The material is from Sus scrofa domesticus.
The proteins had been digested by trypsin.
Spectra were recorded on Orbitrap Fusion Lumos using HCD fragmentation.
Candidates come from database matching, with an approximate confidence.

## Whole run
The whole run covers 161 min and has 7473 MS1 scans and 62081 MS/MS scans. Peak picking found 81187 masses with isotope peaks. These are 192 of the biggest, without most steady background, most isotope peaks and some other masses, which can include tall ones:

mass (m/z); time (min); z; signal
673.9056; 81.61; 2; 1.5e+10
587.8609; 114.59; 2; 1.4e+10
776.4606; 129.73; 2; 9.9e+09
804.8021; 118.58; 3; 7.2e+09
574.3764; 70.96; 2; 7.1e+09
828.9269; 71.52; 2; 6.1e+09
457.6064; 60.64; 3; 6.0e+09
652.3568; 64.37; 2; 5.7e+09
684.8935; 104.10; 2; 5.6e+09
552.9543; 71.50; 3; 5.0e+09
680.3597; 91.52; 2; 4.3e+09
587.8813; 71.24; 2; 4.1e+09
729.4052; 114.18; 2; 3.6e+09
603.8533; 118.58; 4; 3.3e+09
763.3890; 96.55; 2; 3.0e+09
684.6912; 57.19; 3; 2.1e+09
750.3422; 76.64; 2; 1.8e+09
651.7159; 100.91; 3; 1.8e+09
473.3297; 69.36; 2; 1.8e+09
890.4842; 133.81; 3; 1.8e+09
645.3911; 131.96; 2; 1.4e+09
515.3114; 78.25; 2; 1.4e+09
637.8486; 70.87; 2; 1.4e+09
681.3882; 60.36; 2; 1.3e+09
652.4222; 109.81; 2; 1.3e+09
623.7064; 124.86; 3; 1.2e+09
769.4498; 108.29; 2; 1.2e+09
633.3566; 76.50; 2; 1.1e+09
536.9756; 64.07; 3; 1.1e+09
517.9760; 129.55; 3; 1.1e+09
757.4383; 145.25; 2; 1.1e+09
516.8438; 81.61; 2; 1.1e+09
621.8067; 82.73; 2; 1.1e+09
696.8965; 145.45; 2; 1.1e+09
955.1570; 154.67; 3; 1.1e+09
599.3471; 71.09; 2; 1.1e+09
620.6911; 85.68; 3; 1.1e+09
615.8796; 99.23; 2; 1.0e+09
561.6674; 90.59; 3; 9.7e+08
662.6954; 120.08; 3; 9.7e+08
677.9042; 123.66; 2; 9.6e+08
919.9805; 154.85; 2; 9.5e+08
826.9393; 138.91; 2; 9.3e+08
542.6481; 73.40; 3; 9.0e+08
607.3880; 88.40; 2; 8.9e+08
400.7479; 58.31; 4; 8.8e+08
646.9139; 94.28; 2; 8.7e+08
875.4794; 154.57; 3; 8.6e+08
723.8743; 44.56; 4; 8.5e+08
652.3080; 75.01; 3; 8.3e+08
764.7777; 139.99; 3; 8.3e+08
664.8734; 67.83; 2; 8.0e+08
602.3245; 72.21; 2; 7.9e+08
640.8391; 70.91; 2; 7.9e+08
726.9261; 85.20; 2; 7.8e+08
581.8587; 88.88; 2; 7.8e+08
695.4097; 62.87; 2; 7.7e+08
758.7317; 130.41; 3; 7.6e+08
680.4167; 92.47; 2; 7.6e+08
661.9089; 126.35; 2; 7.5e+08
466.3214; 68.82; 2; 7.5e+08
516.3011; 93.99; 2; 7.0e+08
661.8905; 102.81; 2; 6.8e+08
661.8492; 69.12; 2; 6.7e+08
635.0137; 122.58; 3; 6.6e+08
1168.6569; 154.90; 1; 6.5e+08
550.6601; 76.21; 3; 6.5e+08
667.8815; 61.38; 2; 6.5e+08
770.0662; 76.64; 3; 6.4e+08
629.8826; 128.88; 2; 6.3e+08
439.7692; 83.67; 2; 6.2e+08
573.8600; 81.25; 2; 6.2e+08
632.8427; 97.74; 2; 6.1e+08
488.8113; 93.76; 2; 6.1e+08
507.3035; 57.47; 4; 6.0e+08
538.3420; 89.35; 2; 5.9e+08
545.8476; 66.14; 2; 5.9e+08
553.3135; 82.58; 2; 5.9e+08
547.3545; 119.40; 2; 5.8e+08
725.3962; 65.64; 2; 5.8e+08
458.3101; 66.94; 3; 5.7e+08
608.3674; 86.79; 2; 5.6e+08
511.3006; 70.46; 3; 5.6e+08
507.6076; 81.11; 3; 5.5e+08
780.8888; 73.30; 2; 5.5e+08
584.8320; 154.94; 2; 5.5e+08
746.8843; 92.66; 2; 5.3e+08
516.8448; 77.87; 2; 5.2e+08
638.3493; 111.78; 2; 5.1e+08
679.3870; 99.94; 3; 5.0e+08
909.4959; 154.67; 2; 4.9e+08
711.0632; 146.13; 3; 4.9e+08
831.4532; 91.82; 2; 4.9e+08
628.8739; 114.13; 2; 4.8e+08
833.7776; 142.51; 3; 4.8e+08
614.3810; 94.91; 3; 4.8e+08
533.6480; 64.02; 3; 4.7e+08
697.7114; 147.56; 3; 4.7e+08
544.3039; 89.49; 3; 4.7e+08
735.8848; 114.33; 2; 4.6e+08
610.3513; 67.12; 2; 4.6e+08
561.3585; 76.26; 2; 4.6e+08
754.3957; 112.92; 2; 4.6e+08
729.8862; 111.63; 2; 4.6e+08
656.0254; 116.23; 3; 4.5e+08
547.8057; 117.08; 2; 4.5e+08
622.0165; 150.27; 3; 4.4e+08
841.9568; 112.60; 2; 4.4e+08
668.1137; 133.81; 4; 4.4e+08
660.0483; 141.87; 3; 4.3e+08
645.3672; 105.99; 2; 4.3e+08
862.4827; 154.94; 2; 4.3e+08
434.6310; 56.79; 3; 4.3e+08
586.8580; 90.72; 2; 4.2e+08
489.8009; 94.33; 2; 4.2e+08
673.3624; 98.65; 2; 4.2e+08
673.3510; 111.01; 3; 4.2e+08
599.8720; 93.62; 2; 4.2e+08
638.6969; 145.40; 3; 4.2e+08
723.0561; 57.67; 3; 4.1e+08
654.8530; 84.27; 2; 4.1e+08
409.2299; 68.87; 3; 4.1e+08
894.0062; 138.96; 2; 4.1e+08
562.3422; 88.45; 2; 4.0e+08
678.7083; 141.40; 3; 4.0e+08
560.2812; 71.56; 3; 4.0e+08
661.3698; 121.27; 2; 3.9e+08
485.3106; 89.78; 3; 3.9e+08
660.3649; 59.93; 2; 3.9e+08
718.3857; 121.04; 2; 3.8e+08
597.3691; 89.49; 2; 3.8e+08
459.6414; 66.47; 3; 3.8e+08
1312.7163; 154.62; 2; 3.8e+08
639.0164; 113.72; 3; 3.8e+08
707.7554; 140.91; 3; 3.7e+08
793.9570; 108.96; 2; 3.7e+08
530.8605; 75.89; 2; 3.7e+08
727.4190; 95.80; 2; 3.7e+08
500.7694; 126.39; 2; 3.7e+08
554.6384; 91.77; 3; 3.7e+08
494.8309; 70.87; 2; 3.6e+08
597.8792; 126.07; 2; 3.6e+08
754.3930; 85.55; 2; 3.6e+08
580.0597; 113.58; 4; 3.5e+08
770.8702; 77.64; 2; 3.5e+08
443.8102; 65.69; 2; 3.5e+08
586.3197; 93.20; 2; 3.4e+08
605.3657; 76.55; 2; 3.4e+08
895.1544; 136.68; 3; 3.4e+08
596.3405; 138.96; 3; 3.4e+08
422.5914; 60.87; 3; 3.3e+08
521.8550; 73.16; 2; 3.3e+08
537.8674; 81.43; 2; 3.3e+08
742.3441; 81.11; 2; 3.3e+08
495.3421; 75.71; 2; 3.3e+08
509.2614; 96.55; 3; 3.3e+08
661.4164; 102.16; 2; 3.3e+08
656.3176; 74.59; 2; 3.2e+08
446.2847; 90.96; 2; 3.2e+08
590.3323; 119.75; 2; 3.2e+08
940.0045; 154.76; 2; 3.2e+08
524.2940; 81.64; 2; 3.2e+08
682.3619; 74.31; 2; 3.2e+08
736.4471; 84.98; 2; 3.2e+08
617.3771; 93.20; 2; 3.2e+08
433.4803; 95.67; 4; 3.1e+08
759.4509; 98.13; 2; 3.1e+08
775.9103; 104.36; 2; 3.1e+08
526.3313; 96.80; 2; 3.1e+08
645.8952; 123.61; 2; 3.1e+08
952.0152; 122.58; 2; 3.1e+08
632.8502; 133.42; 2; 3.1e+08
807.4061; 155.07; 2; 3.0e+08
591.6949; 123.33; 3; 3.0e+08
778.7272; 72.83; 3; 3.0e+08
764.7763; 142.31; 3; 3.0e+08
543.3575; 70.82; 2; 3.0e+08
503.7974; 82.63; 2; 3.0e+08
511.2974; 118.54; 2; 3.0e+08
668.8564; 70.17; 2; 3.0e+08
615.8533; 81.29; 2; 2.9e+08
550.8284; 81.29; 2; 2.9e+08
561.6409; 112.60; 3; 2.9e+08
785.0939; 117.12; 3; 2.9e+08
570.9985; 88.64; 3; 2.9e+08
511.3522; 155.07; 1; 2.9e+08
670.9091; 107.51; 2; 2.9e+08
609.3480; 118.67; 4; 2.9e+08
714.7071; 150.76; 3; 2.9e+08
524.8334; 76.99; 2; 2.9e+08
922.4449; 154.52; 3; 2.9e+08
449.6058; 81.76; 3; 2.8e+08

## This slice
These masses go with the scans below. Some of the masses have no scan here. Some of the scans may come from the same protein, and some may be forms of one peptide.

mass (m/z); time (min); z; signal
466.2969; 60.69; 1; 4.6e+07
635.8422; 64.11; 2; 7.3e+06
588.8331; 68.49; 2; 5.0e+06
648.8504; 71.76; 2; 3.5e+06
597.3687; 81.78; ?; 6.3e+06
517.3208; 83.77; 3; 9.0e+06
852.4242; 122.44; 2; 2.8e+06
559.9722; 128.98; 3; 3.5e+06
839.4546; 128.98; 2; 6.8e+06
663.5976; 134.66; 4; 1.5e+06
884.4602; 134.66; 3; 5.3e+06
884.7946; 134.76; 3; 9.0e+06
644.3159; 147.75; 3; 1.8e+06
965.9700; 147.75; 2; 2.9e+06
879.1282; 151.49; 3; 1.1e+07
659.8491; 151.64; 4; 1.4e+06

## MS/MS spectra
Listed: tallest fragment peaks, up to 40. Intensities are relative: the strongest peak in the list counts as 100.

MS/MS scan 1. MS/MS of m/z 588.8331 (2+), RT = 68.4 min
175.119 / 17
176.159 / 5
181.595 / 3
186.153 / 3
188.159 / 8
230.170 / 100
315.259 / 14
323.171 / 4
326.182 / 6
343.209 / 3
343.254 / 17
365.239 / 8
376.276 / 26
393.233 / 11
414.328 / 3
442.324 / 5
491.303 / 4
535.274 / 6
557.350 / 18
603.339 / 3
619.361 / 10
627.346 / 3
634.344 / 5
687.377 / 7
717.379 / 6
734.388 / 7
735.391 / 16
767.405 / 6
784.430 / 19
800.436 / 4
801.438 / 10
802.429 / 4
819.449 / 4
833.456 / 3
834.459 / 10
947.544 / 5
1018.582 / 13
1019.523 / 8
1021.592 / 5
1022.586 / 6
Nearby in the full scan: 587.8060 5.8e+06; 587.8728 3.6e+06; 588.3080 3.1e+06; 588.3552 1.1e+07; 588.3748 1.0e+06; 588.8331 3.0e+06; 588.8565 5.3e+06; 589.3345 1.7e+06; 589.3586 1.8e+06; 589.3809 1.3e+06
Best match: [TMT6plex]-YPPGASLSR 0.80; other 0.20
Protein: von Willebrand factor (VWF, Q28833), if the peptide is right
Ion assignments: 230.170 is tag ion, 784.430 is y8, 175.119 is y1, 393.233 is b1, 365.239 is a1, 687.377 is y7, 767.405 is y8-NH3, 802.429 is b6

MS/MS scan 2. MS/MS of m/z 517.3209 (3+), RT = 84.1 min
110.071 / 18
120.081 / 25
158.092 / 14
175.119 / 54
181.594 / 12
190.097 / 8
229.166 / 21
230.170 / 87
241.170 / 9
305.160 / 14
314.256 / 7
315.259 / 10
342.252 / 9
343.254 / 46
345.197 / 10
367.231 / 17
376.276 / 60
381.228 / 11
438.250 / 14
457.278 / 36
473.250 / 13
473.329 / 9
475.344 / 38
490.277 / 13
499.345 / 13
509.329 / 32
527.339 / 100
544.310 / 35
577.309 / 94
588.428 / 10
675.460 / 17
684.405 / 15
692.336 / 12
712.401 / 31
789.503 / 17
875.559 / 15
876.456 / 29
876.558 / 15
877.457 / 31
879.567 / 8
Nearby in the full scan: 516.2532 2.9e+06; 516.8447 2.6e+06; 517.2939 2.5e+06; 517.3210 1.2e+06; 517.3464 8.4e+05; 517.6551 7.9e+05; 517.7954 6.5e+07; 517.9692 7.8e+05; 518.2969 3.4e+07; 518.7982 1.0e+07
Best match: [TMT6plex]-LPSPHNSLVK[TMT6plex] 0.99
Protein: von Willebrand factor (VWF, Q28833)
Ion assignments: 527.339 is b3, 230.170 is tag ion, 376.276 is y1, 343.254 is b1, 475.344 is y2, 509.329 is b3-H2O, 110.071 is immonium H, 675.460 is y4, 789.503 is y5, 438.250 is b6^2, 499.345 is a3, 473.250 is b7-NH3^2, 381.228 is b5^2, 588.428 is y3, 315.259 is a1

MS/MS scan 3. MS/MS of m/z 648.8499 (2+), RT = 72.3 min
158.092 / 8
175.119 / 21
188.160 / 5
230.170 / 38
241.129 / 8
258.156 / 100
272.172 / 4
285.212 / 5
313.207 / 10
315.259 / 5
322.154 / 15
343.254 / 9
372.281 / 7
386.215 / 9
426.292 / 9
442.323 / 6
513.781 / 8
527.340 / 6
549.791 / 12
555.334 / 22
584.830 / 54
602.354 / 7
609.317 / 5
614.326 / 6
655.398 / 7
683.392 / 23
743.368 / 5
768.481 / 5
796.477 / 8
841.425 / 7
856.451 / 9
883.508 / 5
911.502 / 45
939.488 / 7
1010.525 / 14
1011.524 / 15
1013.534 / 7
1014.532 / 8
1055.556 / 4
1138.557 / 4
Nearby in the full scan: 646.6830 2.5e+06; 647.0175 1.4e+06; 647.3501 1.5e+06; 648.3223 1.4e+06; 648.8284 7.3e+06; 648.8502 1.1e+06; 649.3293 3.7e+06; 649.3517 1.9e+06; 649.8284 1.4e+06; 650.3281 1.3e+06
Best match: [TMT6plex]-LVC[Carbamidomethyl]PPDNPR 0.99
Protein: a variant or close relative of von Willebrand factor (VWF, Q28833)
Ion assignments: 230.170 is tag ion, 175.119 is y1, 386.215 is y3, 343.254 is b1, 158.092 is y1-NH3, 602.354 is b3, 442.323 is b2, 315.259 is a1, 272.172 is y2

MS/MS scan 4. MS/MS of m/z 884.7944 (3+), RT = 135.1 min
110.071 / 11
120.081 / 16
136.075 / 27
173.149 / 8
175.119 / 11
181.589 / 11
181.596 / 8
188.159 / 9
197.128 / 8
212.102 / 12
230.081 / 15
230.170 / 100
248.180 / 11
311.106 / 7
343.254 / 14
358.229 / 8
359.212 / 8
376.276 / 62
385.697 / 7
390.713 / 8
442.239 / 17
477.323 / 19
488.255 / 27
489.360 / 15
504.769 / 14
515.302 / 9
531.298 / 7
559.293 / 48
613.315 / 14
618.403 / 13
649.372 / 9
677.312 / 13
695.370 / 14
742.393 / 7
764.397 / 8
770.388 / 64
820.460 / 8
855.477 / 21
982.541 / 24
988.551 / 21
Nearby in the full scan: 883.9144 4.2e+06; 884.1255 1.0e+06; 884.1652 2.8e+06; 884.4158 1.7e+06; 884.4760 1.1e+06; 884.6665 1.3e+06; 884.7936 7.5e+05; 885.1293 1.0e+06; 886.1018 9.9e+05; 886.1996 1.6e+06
Best match: [TMT6plex]-EEAPNLVYM[Oxidation]VTGNPASDEIK[TMT6plex] with an M+1 precursor 0.98
Protein: von Willebrand factor (VWF, Q28833)
Ion assignments: 230.170 is tag ion, 770.388 is b5, 376.276 is y1, 559.293 is b3, 136.075 is immonium Y, 488.255 is b2, 982.541 is b7, 988.551 is y7, 489.360 is y2, 618.403 is y3, 212.102 is PN internal, 359.212 is b1, 820.460 is y5, 742.393 is a5, 311.106 is YM[Oxidation] internal, 531.298 is a3

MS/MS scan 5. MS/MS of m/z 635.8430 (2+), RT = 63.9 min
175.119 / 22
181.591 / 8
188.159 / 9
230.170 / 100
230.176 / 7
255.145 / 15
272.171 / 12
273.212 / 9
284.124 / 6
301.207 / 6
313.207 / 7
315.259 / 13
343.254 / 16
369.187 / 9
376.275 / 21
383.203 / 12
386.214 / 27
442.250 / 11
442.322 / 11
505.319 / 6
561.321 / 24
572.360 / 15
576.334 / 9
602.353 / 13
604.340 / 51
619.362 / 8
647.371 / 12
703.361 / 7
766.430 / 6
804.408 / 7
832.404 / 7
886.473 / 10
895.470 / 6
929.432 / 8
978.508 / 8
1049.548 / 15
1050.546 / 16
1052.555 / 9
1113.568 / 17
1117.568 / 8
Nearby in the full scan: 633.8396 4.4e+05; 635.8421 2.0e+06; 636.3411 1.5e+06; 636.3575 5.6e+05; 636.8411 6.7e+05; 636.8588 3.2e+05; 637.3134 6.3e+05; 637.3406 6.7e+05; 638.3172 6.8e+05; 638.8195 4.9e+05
Best match: [TMT6plex]-LVC[Carbamidomethyl]PADNPR 0.99
Protein: von Willebrand factor (VWF, Q28833)
Ion assignments: 230.170 is tag ion, 386.214 is y3, 175.119 is y1, 343.254 is b1, 255.145 is y2-NH3, 602.353 is b3, 315.259 is a1, 272.171 is y2, 442.322 is b2, 369.187 is y3-NH3, 284.124 is PAD internal

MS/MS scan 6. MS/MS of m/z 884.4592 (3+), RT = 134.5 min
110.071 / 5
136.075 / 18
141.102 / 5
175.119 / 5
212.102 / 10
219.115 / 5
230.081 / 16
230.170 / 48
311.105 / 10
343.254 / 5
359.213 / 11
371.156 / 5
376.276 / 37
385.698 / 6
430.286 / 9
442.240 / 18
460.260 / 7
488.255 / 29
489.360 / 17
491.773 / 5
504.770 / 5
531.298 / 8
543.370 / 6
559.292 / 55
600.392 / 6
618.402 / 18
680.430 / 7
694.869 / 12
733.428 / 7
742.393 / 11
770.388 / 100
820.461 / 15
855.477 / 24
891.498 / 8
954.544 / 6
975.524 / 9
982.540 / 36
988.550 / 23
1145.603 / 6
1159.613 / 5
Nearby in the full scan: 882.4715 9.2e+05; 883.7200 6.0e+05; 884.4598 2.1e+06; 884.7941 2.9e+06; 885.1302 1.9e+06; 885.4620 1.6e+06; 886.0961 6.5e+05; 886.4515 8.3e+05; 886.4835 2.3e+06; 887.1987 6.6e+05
Best match: [TMT6plex]-EEAPNLVYM[Oxidation]VTGNPASDEIK[TMT6plex] 0.99
Protein: von Willebrand factor (VWF, Q28833)
Ion assignments: 770.388 is b5, 559.292 is b3, 230.170 is tag ion, 376.276 is y1, 982.540 is b7, 488.255 is b2, 988.550 is y7, 618.402 is y3, 136.075 is immonium Y, 489.360 is y2, 820.461 is y5, 742.393 is a5, 359.213 is b1, 212.102 is PN internal, 311.105 is YM[Oxidation] internal, 891.498 is y6, 531.298 is a3, 733.428 is y4, 460.260 is a2, 600.392 is y3-H2O, 1145.603 is b8, 954.544 is a7, 371.156 is PASD internal, 1159.613 is y9

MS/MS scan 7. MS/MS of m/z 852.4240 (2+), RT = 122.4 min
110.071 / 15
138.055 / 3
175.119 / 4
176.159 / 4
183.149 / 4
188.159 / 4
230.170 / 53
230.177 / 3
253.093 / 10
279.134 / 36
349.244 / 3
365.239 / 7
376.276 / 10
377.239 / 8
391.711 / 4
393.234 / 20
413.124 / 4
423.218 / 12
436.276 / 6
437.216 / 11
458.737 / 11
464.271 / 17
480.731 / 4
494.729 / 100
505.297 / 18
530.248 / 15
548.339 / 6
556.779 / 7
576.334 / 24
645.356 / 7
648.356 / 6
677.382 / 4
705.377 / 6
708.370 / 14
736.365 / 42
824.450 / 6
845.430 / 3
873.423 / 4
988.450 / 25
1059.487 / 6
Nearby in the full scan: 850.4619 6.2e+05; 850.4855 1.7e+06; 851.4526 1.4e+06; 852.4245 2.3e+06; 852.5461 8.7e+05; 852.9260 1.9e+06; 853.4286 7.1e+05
Best match: [TMT6plex]-FQAC[Carbamidomethyl]HDAVGPLPY 0.99
Protein: von Willebrand factor (VWF, Q28833)
Ion assignments: 494.729 is b6^2, 230.170 is tag ion, 736.365 is b4, 279.134 is y2, 988.450 is b6, 576.334 is b3, 505.297 is b2, 530.248 is b7^2, 110.071 is immonium H, 708.370 is a4, 253.093 is HD internal, 377.239 is b1, 645.356 is y6, 548.339 is a3, 1059.487 is b7, 873.423 is b5, 413.124 is C[Carbamidomethyl]HD internal, 845.430 is a5, 349.244 is a1

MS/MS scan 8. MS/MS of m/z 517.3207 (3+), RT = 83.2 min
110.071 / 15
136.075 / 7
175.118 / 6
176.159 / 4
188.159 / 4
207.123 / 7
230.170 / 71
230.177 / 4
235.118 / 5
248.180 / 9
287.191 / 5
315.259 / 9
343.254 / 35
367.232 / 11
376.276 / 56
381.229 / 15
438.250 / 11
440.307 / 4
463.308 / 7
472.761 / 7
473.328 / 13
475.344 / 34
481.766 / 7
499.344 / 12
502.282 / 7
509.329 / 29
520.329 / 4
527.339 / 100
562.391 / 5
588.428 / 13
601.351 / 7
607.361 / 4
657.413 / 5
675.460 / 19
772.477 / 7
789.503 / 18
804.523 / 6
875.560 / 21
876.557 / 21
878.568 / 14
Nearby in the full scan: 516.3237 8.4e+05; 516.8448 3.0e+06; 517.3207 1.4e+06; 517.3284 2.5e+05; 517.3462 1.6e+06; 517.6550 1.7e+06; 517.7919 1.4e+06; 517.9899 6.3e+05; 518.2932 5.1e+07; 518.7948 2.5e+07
Same precursor as scan 2. The peaks in common include scan 2's b3, b5^2, b6^2, y1, y2, y3, y4 and y5.
Best match: [TMT6plex]-LPSPHNSLVK[TMT6plex] 0.99
Protein: von Willebrand factor (VWF, Q28833)
Ion assignments: 527.339 is b3, 230.170 is tag ion, 376.276 is y1, 343.254 is b1, 475.344 is y2, 509.329 is b3-H2O, 675.460 is y4, 789.503 is y5, 110.071 is immonium H, 381.229 is b5^2, 588.428 is y3, 499.344 is a3, 438.250 is b6^2, 315.259 is a1, 207.123 is PH-CO internal, 481.766 is b7^2, 772.477 is y5-NH3, 472.761 is b7-H2O^2, 235.118 is PH internal, 440.307 is b2

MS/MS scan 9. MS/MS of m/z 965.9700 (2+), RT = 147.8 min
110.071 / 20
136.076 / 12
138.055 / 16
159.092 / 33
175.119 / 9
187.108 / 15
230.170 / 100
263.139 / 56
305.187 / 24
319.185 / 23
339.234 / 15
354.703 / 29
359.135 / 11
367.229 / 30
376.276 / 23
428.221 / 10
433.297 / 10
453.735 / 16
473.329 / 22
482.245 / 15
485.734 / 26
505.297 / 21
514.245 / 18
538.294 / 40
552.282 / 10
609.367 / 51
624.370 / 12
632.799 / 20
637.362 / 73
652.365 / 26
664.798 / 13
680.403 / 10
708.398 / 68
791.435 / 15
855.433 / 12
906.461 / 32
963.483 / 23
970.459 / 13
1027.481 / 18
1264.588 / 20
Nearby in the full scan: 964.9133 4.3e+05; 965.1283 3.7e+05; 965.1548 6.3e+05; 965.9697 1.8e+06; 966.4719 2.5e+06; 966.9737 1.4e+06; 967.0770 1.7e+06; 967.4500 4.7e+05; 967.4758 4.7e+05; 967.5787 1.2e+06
Best match: [TMT6plex]-HGGGVAM[Oxidation]DGWDVQIPF 0.99
Protein: von Willebrand factor (VWF, Q28833)
Ion assignments: 230.170 is tag ion, 637.362 is b5, 708.398 is b6, 263.139 is y2, 609.367 is a5, 538.294 is b4, 159.092 is immonium W, 906.461 is b8-CH4SO, 367.229 is b1, 485.734 is b8^2, 963.483 is b9-CH4SO, 1264.588 is b11-CH4SO, 110.071 is immonium H, 514.245 is b9^2, 1027.481 is b9, 339.234 is a1, 791.435 is b7-CH4SO, 664.798 is b11^2, 970.459 is b8, 855.433 is b7, 359.135 is DGW internal, 680.403 is a6

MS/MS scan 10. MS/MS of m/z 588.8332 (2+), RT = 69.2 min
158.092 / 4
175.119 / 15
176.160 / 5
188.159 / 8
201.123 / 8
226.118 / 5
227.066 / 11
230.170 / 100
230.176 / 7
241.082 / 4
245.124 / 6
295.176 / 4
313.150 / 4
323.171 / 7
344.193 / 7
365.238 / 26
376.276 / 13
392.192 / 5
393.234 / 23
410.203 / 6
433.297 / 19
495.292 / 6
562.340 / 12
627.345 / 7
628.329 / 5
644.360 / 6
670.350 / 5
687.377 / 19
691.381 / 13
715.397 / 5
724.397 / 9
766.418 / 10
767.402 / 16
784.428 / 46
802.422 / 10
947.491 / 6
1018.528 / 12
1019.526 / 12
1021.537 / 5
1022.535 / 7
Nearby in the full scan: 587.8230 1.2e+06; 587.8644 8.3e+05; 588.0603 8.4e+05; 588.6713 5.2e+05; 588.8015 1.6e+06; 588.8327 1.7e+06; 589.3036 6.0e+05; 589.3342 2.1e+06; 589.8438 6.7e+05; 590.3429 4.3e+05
Best match: [TMT6plex]-YPPGASLSR 0.99
Protein: von Willebrand factor (VWF, Q28833)
Ion assignments: 230.170 is tag ion, 784.428 is y8, 365.238 is a1, 393.234 is b1, 687.377 is y7, 767.402 is y8-NH3, 175.119 is y1, 766.418 is y8-H2O, 802.422 is b6, 323.171 is PPGA internal, 344.193 is y7^2, 410.203 is PPGAS internal, 644.360 is b4, 245.124 is y2-NH3, 670.350 is y7-NH3, 226.118 is PGA internal, 715.397 is b5, 313.150 is PGAS internal, 158.092 is y1-NH3

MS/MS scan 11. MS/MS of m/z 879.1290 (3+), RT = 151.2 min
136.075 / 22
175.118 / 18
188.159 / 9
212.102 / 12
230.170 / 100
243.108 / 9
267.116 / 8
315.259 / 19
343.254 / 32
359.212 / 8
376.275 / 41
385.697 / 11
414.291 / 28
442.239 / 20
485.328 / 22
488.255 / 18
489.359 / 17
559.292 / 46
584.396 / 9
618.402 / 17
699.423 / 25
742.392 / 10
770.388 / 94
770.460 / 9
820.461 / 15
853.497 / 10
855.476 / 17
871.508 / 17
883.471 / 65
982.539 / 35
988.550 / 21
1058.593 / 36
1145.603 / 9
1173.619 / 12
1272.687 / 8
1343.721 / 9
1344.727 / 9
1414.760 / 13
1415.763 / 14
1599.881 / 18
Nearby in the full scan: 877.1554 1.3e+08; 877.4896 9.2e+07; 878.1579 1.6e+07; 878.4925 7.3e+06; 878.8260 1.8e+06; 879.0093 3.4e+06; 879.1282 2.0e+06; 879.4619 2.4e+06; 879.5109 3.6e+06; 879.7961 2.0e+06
Against scan 6, the neutral mass is about 15.99 Da lighter. Shared peaks include scan 6's b5, b7, b8, y1, y2, y3, y5 and y7.
Best match: [TMT6plex]-EEAPNLVYMVTGNPASDEIK[TMT6plex] 0.99
Protein: von Willebrand factor (VWF, Q28833)
Ion assignments: 230.170 is tag ion, 770.388 is b5, 883.471 is b6, 559.292 is b3, 376.275 is y1, 982.539 is b7, 136.075 is immonium Y, 988.550 is y7, 488.255 is b2, 618.402 is y3, 489.359 is y2, 855.476 is a6, 820.461 is y5, 212.102 is PN internal, 742.392 is a5, 1145.603 is b8, 359.212 is b1
Likely co-fragmented peptide: [TMT6plex]-LAAVDATVNQVLASR (2+, m/z 879.01): 175.118 is y1, 414.291 is b2, 485.328 is b3, 584.396 is b4, 699.423 is b5, 770.460 is b6, 871.508 is b7, 1058.593 is y10, 1173.619 is y11, 1272.687 is y12, 1343.721 is y13, 1414.760 is y14

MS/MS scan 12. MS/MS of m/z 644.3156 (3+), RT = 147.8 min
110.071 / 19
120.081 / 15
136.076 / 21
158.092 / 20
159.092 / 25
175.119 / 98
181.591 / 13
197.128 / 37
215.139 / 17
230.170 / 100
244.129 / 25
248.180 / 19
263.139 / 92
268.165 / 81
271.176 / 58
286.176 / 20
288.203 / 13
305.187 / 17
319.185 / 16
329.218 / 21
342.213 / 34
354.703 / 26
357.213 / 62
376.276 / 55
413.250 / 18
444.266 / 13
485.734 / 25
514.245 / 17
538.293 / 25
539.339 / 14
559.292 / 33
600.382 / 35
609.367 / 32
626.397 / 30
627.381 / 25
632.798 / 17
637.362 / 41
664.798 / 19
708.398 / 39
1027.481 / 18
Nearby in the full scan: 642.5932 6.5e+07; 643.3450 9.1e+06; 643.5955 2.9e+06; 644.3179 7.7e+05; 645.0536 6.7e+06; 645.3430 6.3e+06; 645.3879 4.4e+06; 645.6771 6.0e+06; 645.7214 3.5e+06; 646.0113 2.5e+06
The same neutral mass as scan 9, at another charge and at about the same time. Recurring here: scan 9's b4, b5, b6, b8^2, b9, b9^2, b11^2 and y2.
Best match: [TMT6plex]-HGGGVAM[Oxidation]DGWDVQIPF 0.90
Protein: von Willebrand factor (VWF, Q28833)
Ion assignments: 230.170 is tag ion, 263.139 is y2, 637.362 is b5, 708.398 is b6, 609.367 is a5, 354.703 is b6^2, 485.734 is b8^2, 159.092 is immonium W, 538.293 is b4, 664.798 is b11^2, 110.071 is immonium H, 1027.481 is b9, 514.245 is b9^2, 319.185 is b5^2, 120.081 is immonium F

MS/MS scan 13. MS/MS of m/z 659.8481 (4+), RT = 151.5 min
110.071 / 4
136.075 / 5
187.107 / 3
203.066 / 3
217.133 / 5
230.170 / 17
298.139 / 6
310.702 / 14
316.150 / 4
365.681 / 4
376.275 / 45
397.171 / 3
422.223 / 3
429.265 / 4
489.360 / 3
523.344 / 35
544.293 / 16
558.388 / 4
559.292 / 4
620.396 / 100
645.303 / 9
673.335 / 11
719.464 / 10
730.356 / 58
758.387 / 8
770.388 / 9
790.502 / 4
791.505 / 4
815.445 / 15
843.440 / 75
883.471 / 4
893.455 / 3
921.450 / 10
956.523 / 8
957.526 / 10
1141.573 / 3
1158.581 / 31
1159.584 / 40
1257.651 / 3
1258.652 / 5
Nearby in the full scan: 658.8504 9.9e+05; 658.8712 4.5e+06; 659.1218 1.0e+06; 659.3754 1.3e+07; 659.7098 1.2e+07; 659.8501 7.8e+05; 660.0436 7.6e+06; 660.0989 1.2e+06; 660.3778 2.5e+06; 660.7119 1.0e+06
Best match: [TMT6plex]-EEAPNLVYMVTGNPASDEIK[TMT6plex] with an M+1 precursor 0.80; other 0.20
Protein: von Willebrand factor (VWF, Q28833), if the peptide is right
Ion assignments: 376.275 is y1, 230.170 is tag ion, 770.388 is b5, 136.075 is immonium Y, 559.292 is b3, 883.471 is b6, 489.360 is y2

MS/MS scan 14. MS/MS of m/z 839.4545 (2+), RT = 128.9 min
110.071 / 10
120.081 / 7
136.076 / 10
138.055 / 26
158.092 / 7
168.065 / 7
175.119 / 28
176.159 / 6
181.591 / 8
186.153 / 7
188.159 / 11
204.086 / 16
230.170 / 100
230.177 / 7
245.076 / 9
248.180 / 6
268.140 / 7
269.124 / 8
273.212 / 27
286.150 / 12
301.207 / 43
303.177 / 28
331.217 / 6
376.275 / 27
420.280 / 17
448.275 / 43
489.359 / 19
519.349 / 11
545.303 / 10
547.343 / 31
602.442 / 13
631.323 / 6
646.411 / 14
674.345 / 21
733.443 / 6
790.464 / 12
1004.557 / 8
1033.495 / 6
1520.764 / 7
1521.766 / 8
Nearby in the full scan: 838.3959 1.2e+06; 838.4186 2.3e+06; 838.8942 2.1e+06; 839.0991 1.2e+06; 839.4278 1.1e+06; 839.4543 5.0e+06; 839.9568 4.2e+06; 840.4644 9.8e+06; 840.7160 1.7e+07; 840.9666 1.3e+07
Best match: [TMT6plex]-AFVVSGVDELEQR 0.99
Protein: von Willebrand factor (VWF, Q28833)
Ion assignments: 230.170 is tag ion, 301.207 is b1, 448.275 is b2, 547.343 is b3, 303.177 is y2, 175.119 is y1, 273.212 is a1, 674.345 is y5, 420.280 is a2, 646.411 is b4, 286.150 is y2-NH3, 790.464 is b6, 519.349 is a3, 545.303 is y4, 245.076 is DE internal, 1004.557 is b8, 158.092 is y1-NH3, 120.081 is immonium F, 733.443 is b5

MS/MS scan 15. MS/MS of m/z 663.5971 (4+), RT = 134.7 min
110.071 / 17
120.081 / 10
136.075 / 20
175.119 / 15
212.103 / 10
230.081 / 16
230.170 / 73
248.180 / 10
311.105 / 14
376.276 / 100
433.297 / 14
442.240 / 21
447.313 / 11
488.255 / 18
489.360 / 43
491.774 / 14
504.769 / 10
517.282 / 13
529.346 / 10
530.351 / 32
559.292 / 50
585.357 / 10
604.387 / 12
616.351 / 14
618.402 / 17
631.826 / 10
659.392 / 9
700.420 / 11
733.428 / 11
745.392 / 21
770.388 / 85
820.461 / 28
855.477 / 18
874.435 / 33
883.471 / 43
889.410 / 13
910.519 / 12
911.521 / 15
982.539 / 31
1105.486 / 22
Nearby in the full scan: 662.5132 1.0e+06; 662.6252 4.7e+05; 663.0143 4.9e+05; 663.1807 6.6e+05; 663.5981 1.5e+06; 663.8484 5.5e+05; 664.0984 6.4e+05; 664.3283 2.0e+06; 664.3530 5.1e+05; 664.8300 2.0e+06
Same neutral mass as scan 6, at another charge and at about the same time. Recurring here: scan 6's b3, b5, b7, y1, y2, y3, y4 and y5.
Best match: [TMT6plex]-EEAPNLVYM[Oxidation]VTGNPASDEIK[TMT6plex] 0.99
Protein: von Willebrand factor (VWF, Q28833)
Ion assignments: 376.276 is y1, 770.388 is b5, 230.170 is tag ion, 559.292 is b3, 883.471 is b6, 489.360 is y2, 982.539 is b7, 820.461 is y5, 136.075 is immonium Y, 488.255 is b2, 855.477 is a6, 618.402 is y3, 311.105 is YM[Oxidation] internal, 733.428 is y4, 212.103 is PN internal

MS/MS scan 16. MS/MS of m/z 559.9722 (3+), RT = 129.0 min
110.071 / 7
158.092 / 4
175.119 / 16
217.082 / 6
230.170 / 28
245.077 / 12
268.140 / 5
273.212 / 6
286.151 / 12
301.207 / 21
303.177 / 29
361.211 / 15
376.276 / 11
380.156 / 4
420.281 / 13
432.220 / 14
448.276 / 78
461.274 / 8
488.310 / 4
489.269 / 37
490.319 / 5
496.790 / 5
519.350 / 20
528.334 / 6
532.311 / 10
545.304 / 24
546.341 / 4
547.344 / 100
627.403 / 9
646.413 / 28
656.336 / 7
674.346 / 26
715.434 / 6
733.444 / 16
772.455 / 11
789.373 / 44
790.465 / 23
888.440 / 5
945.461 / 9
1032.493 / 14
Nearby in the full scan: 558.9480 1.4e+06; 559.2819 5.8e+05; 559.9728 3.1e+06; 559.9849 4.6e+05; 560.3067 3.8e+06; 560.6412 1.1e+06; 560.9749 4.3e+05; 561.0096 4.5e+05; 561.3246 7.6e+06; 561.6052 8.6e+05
Same neutral mass as scan 14, at another charge and at about the same time. Recurring here: scan 14's b3, b4, b5, b6, y1, y2, y4 and y5.
Best match: [TMT6plex]-AFVVSGVDELEQR 0.99
Protein: von Willebrand factor (VWF, Q28833)
Ion assignments: 547.344 is b3, 448.276 is b2, 789.373 is y6, 303.177 is y2, 230.170 is tag ion, 646.413 is b4, 674.346 is y5, 545.304 is y4, 790.465 is b6, 301.207 is b1, 519.350 is a3, 733.444 is b5, 175.119 is y1, 1032.493 is y9, 432.220 is y3, 420.281 is a2, 245.077 is DE internal, 286.151 is y2-NH3, 772.455 is b6-H2O, 945.461 is y8, 656.336 is y5-H2O, 217.082 is DE-CO internal, 273.212 is a1, 715.434 is b5-H2O, 888.440 is y7, 158.092 is y1-NH3

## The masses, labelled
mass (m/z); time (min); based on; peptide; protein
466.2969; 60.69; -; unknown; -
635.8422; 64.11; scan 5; [TMT6plex]-LVC[Carbamidomethyl]PADNPR; VWF
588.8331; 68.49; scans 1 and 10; [TMT6plex]-YPPGASLSR; VWF
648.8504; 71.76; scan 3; [TMT6plex]-LVC[Carbamidomethyl]PPDNPR; a variant or close relative of VWF
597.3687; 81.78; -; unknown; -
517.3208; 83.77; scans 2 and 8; [TMT6plex]-LPSPHNSLVK[TMT6plex]; VWF
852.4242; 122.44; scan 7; [TMT6plex]-FQAC[Carbamidomethyl]HDAVGPLPY; VWF
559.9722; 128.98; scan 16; [TMT6plex]-AFVVSGVDELEQR; VWF
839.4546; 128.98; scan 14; [TMT6plex]-AFVVSGVDELEQR; VWF
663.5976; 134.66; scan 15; [TMT6plex]-EEAPNLVYM[Oxidation]VTGNPASDEIK[TMT6plex]; VWF
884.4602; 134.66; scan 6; [TMT6plex]-EEAPNLVYM[Oxidation]VTGNPASDEIK[TMT6plex]; VWF
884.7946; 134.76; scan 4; [TMT6plex]-EEAPNLVYM[Oxidation]VTGNPASDEIK[TMT6plex] with an M+1 precursor; VWF
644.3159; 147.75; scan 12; [TMT6plex]-HGGGVAM[Oxidation]DGWDVQIPF; VWF
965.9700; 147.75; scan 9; [TMT6plex]-HGGGVAM[Oxidation]DGWDVQIPF; VWF
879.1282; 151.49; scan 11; [TMT6plex]-EEAPNLVYMVTGNPASDEIK[TMT6plex]; VWF
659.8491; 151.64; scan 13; [TMT6plex]-EEAPNLVYMVTGNPASDEIK[TMT6plex] with an M+1 precursor (uncertain); VWF, if the peptide is right

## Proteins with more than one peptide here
- Scans 2, 3, 4, 5, 6, 7, 8, 9, 10, 11, 12, 14, 15 and 16: 8 peptides of von Willebrand factor (VWF, Q28833) or of its close relatives. Scans 1 and 13 may belong here too.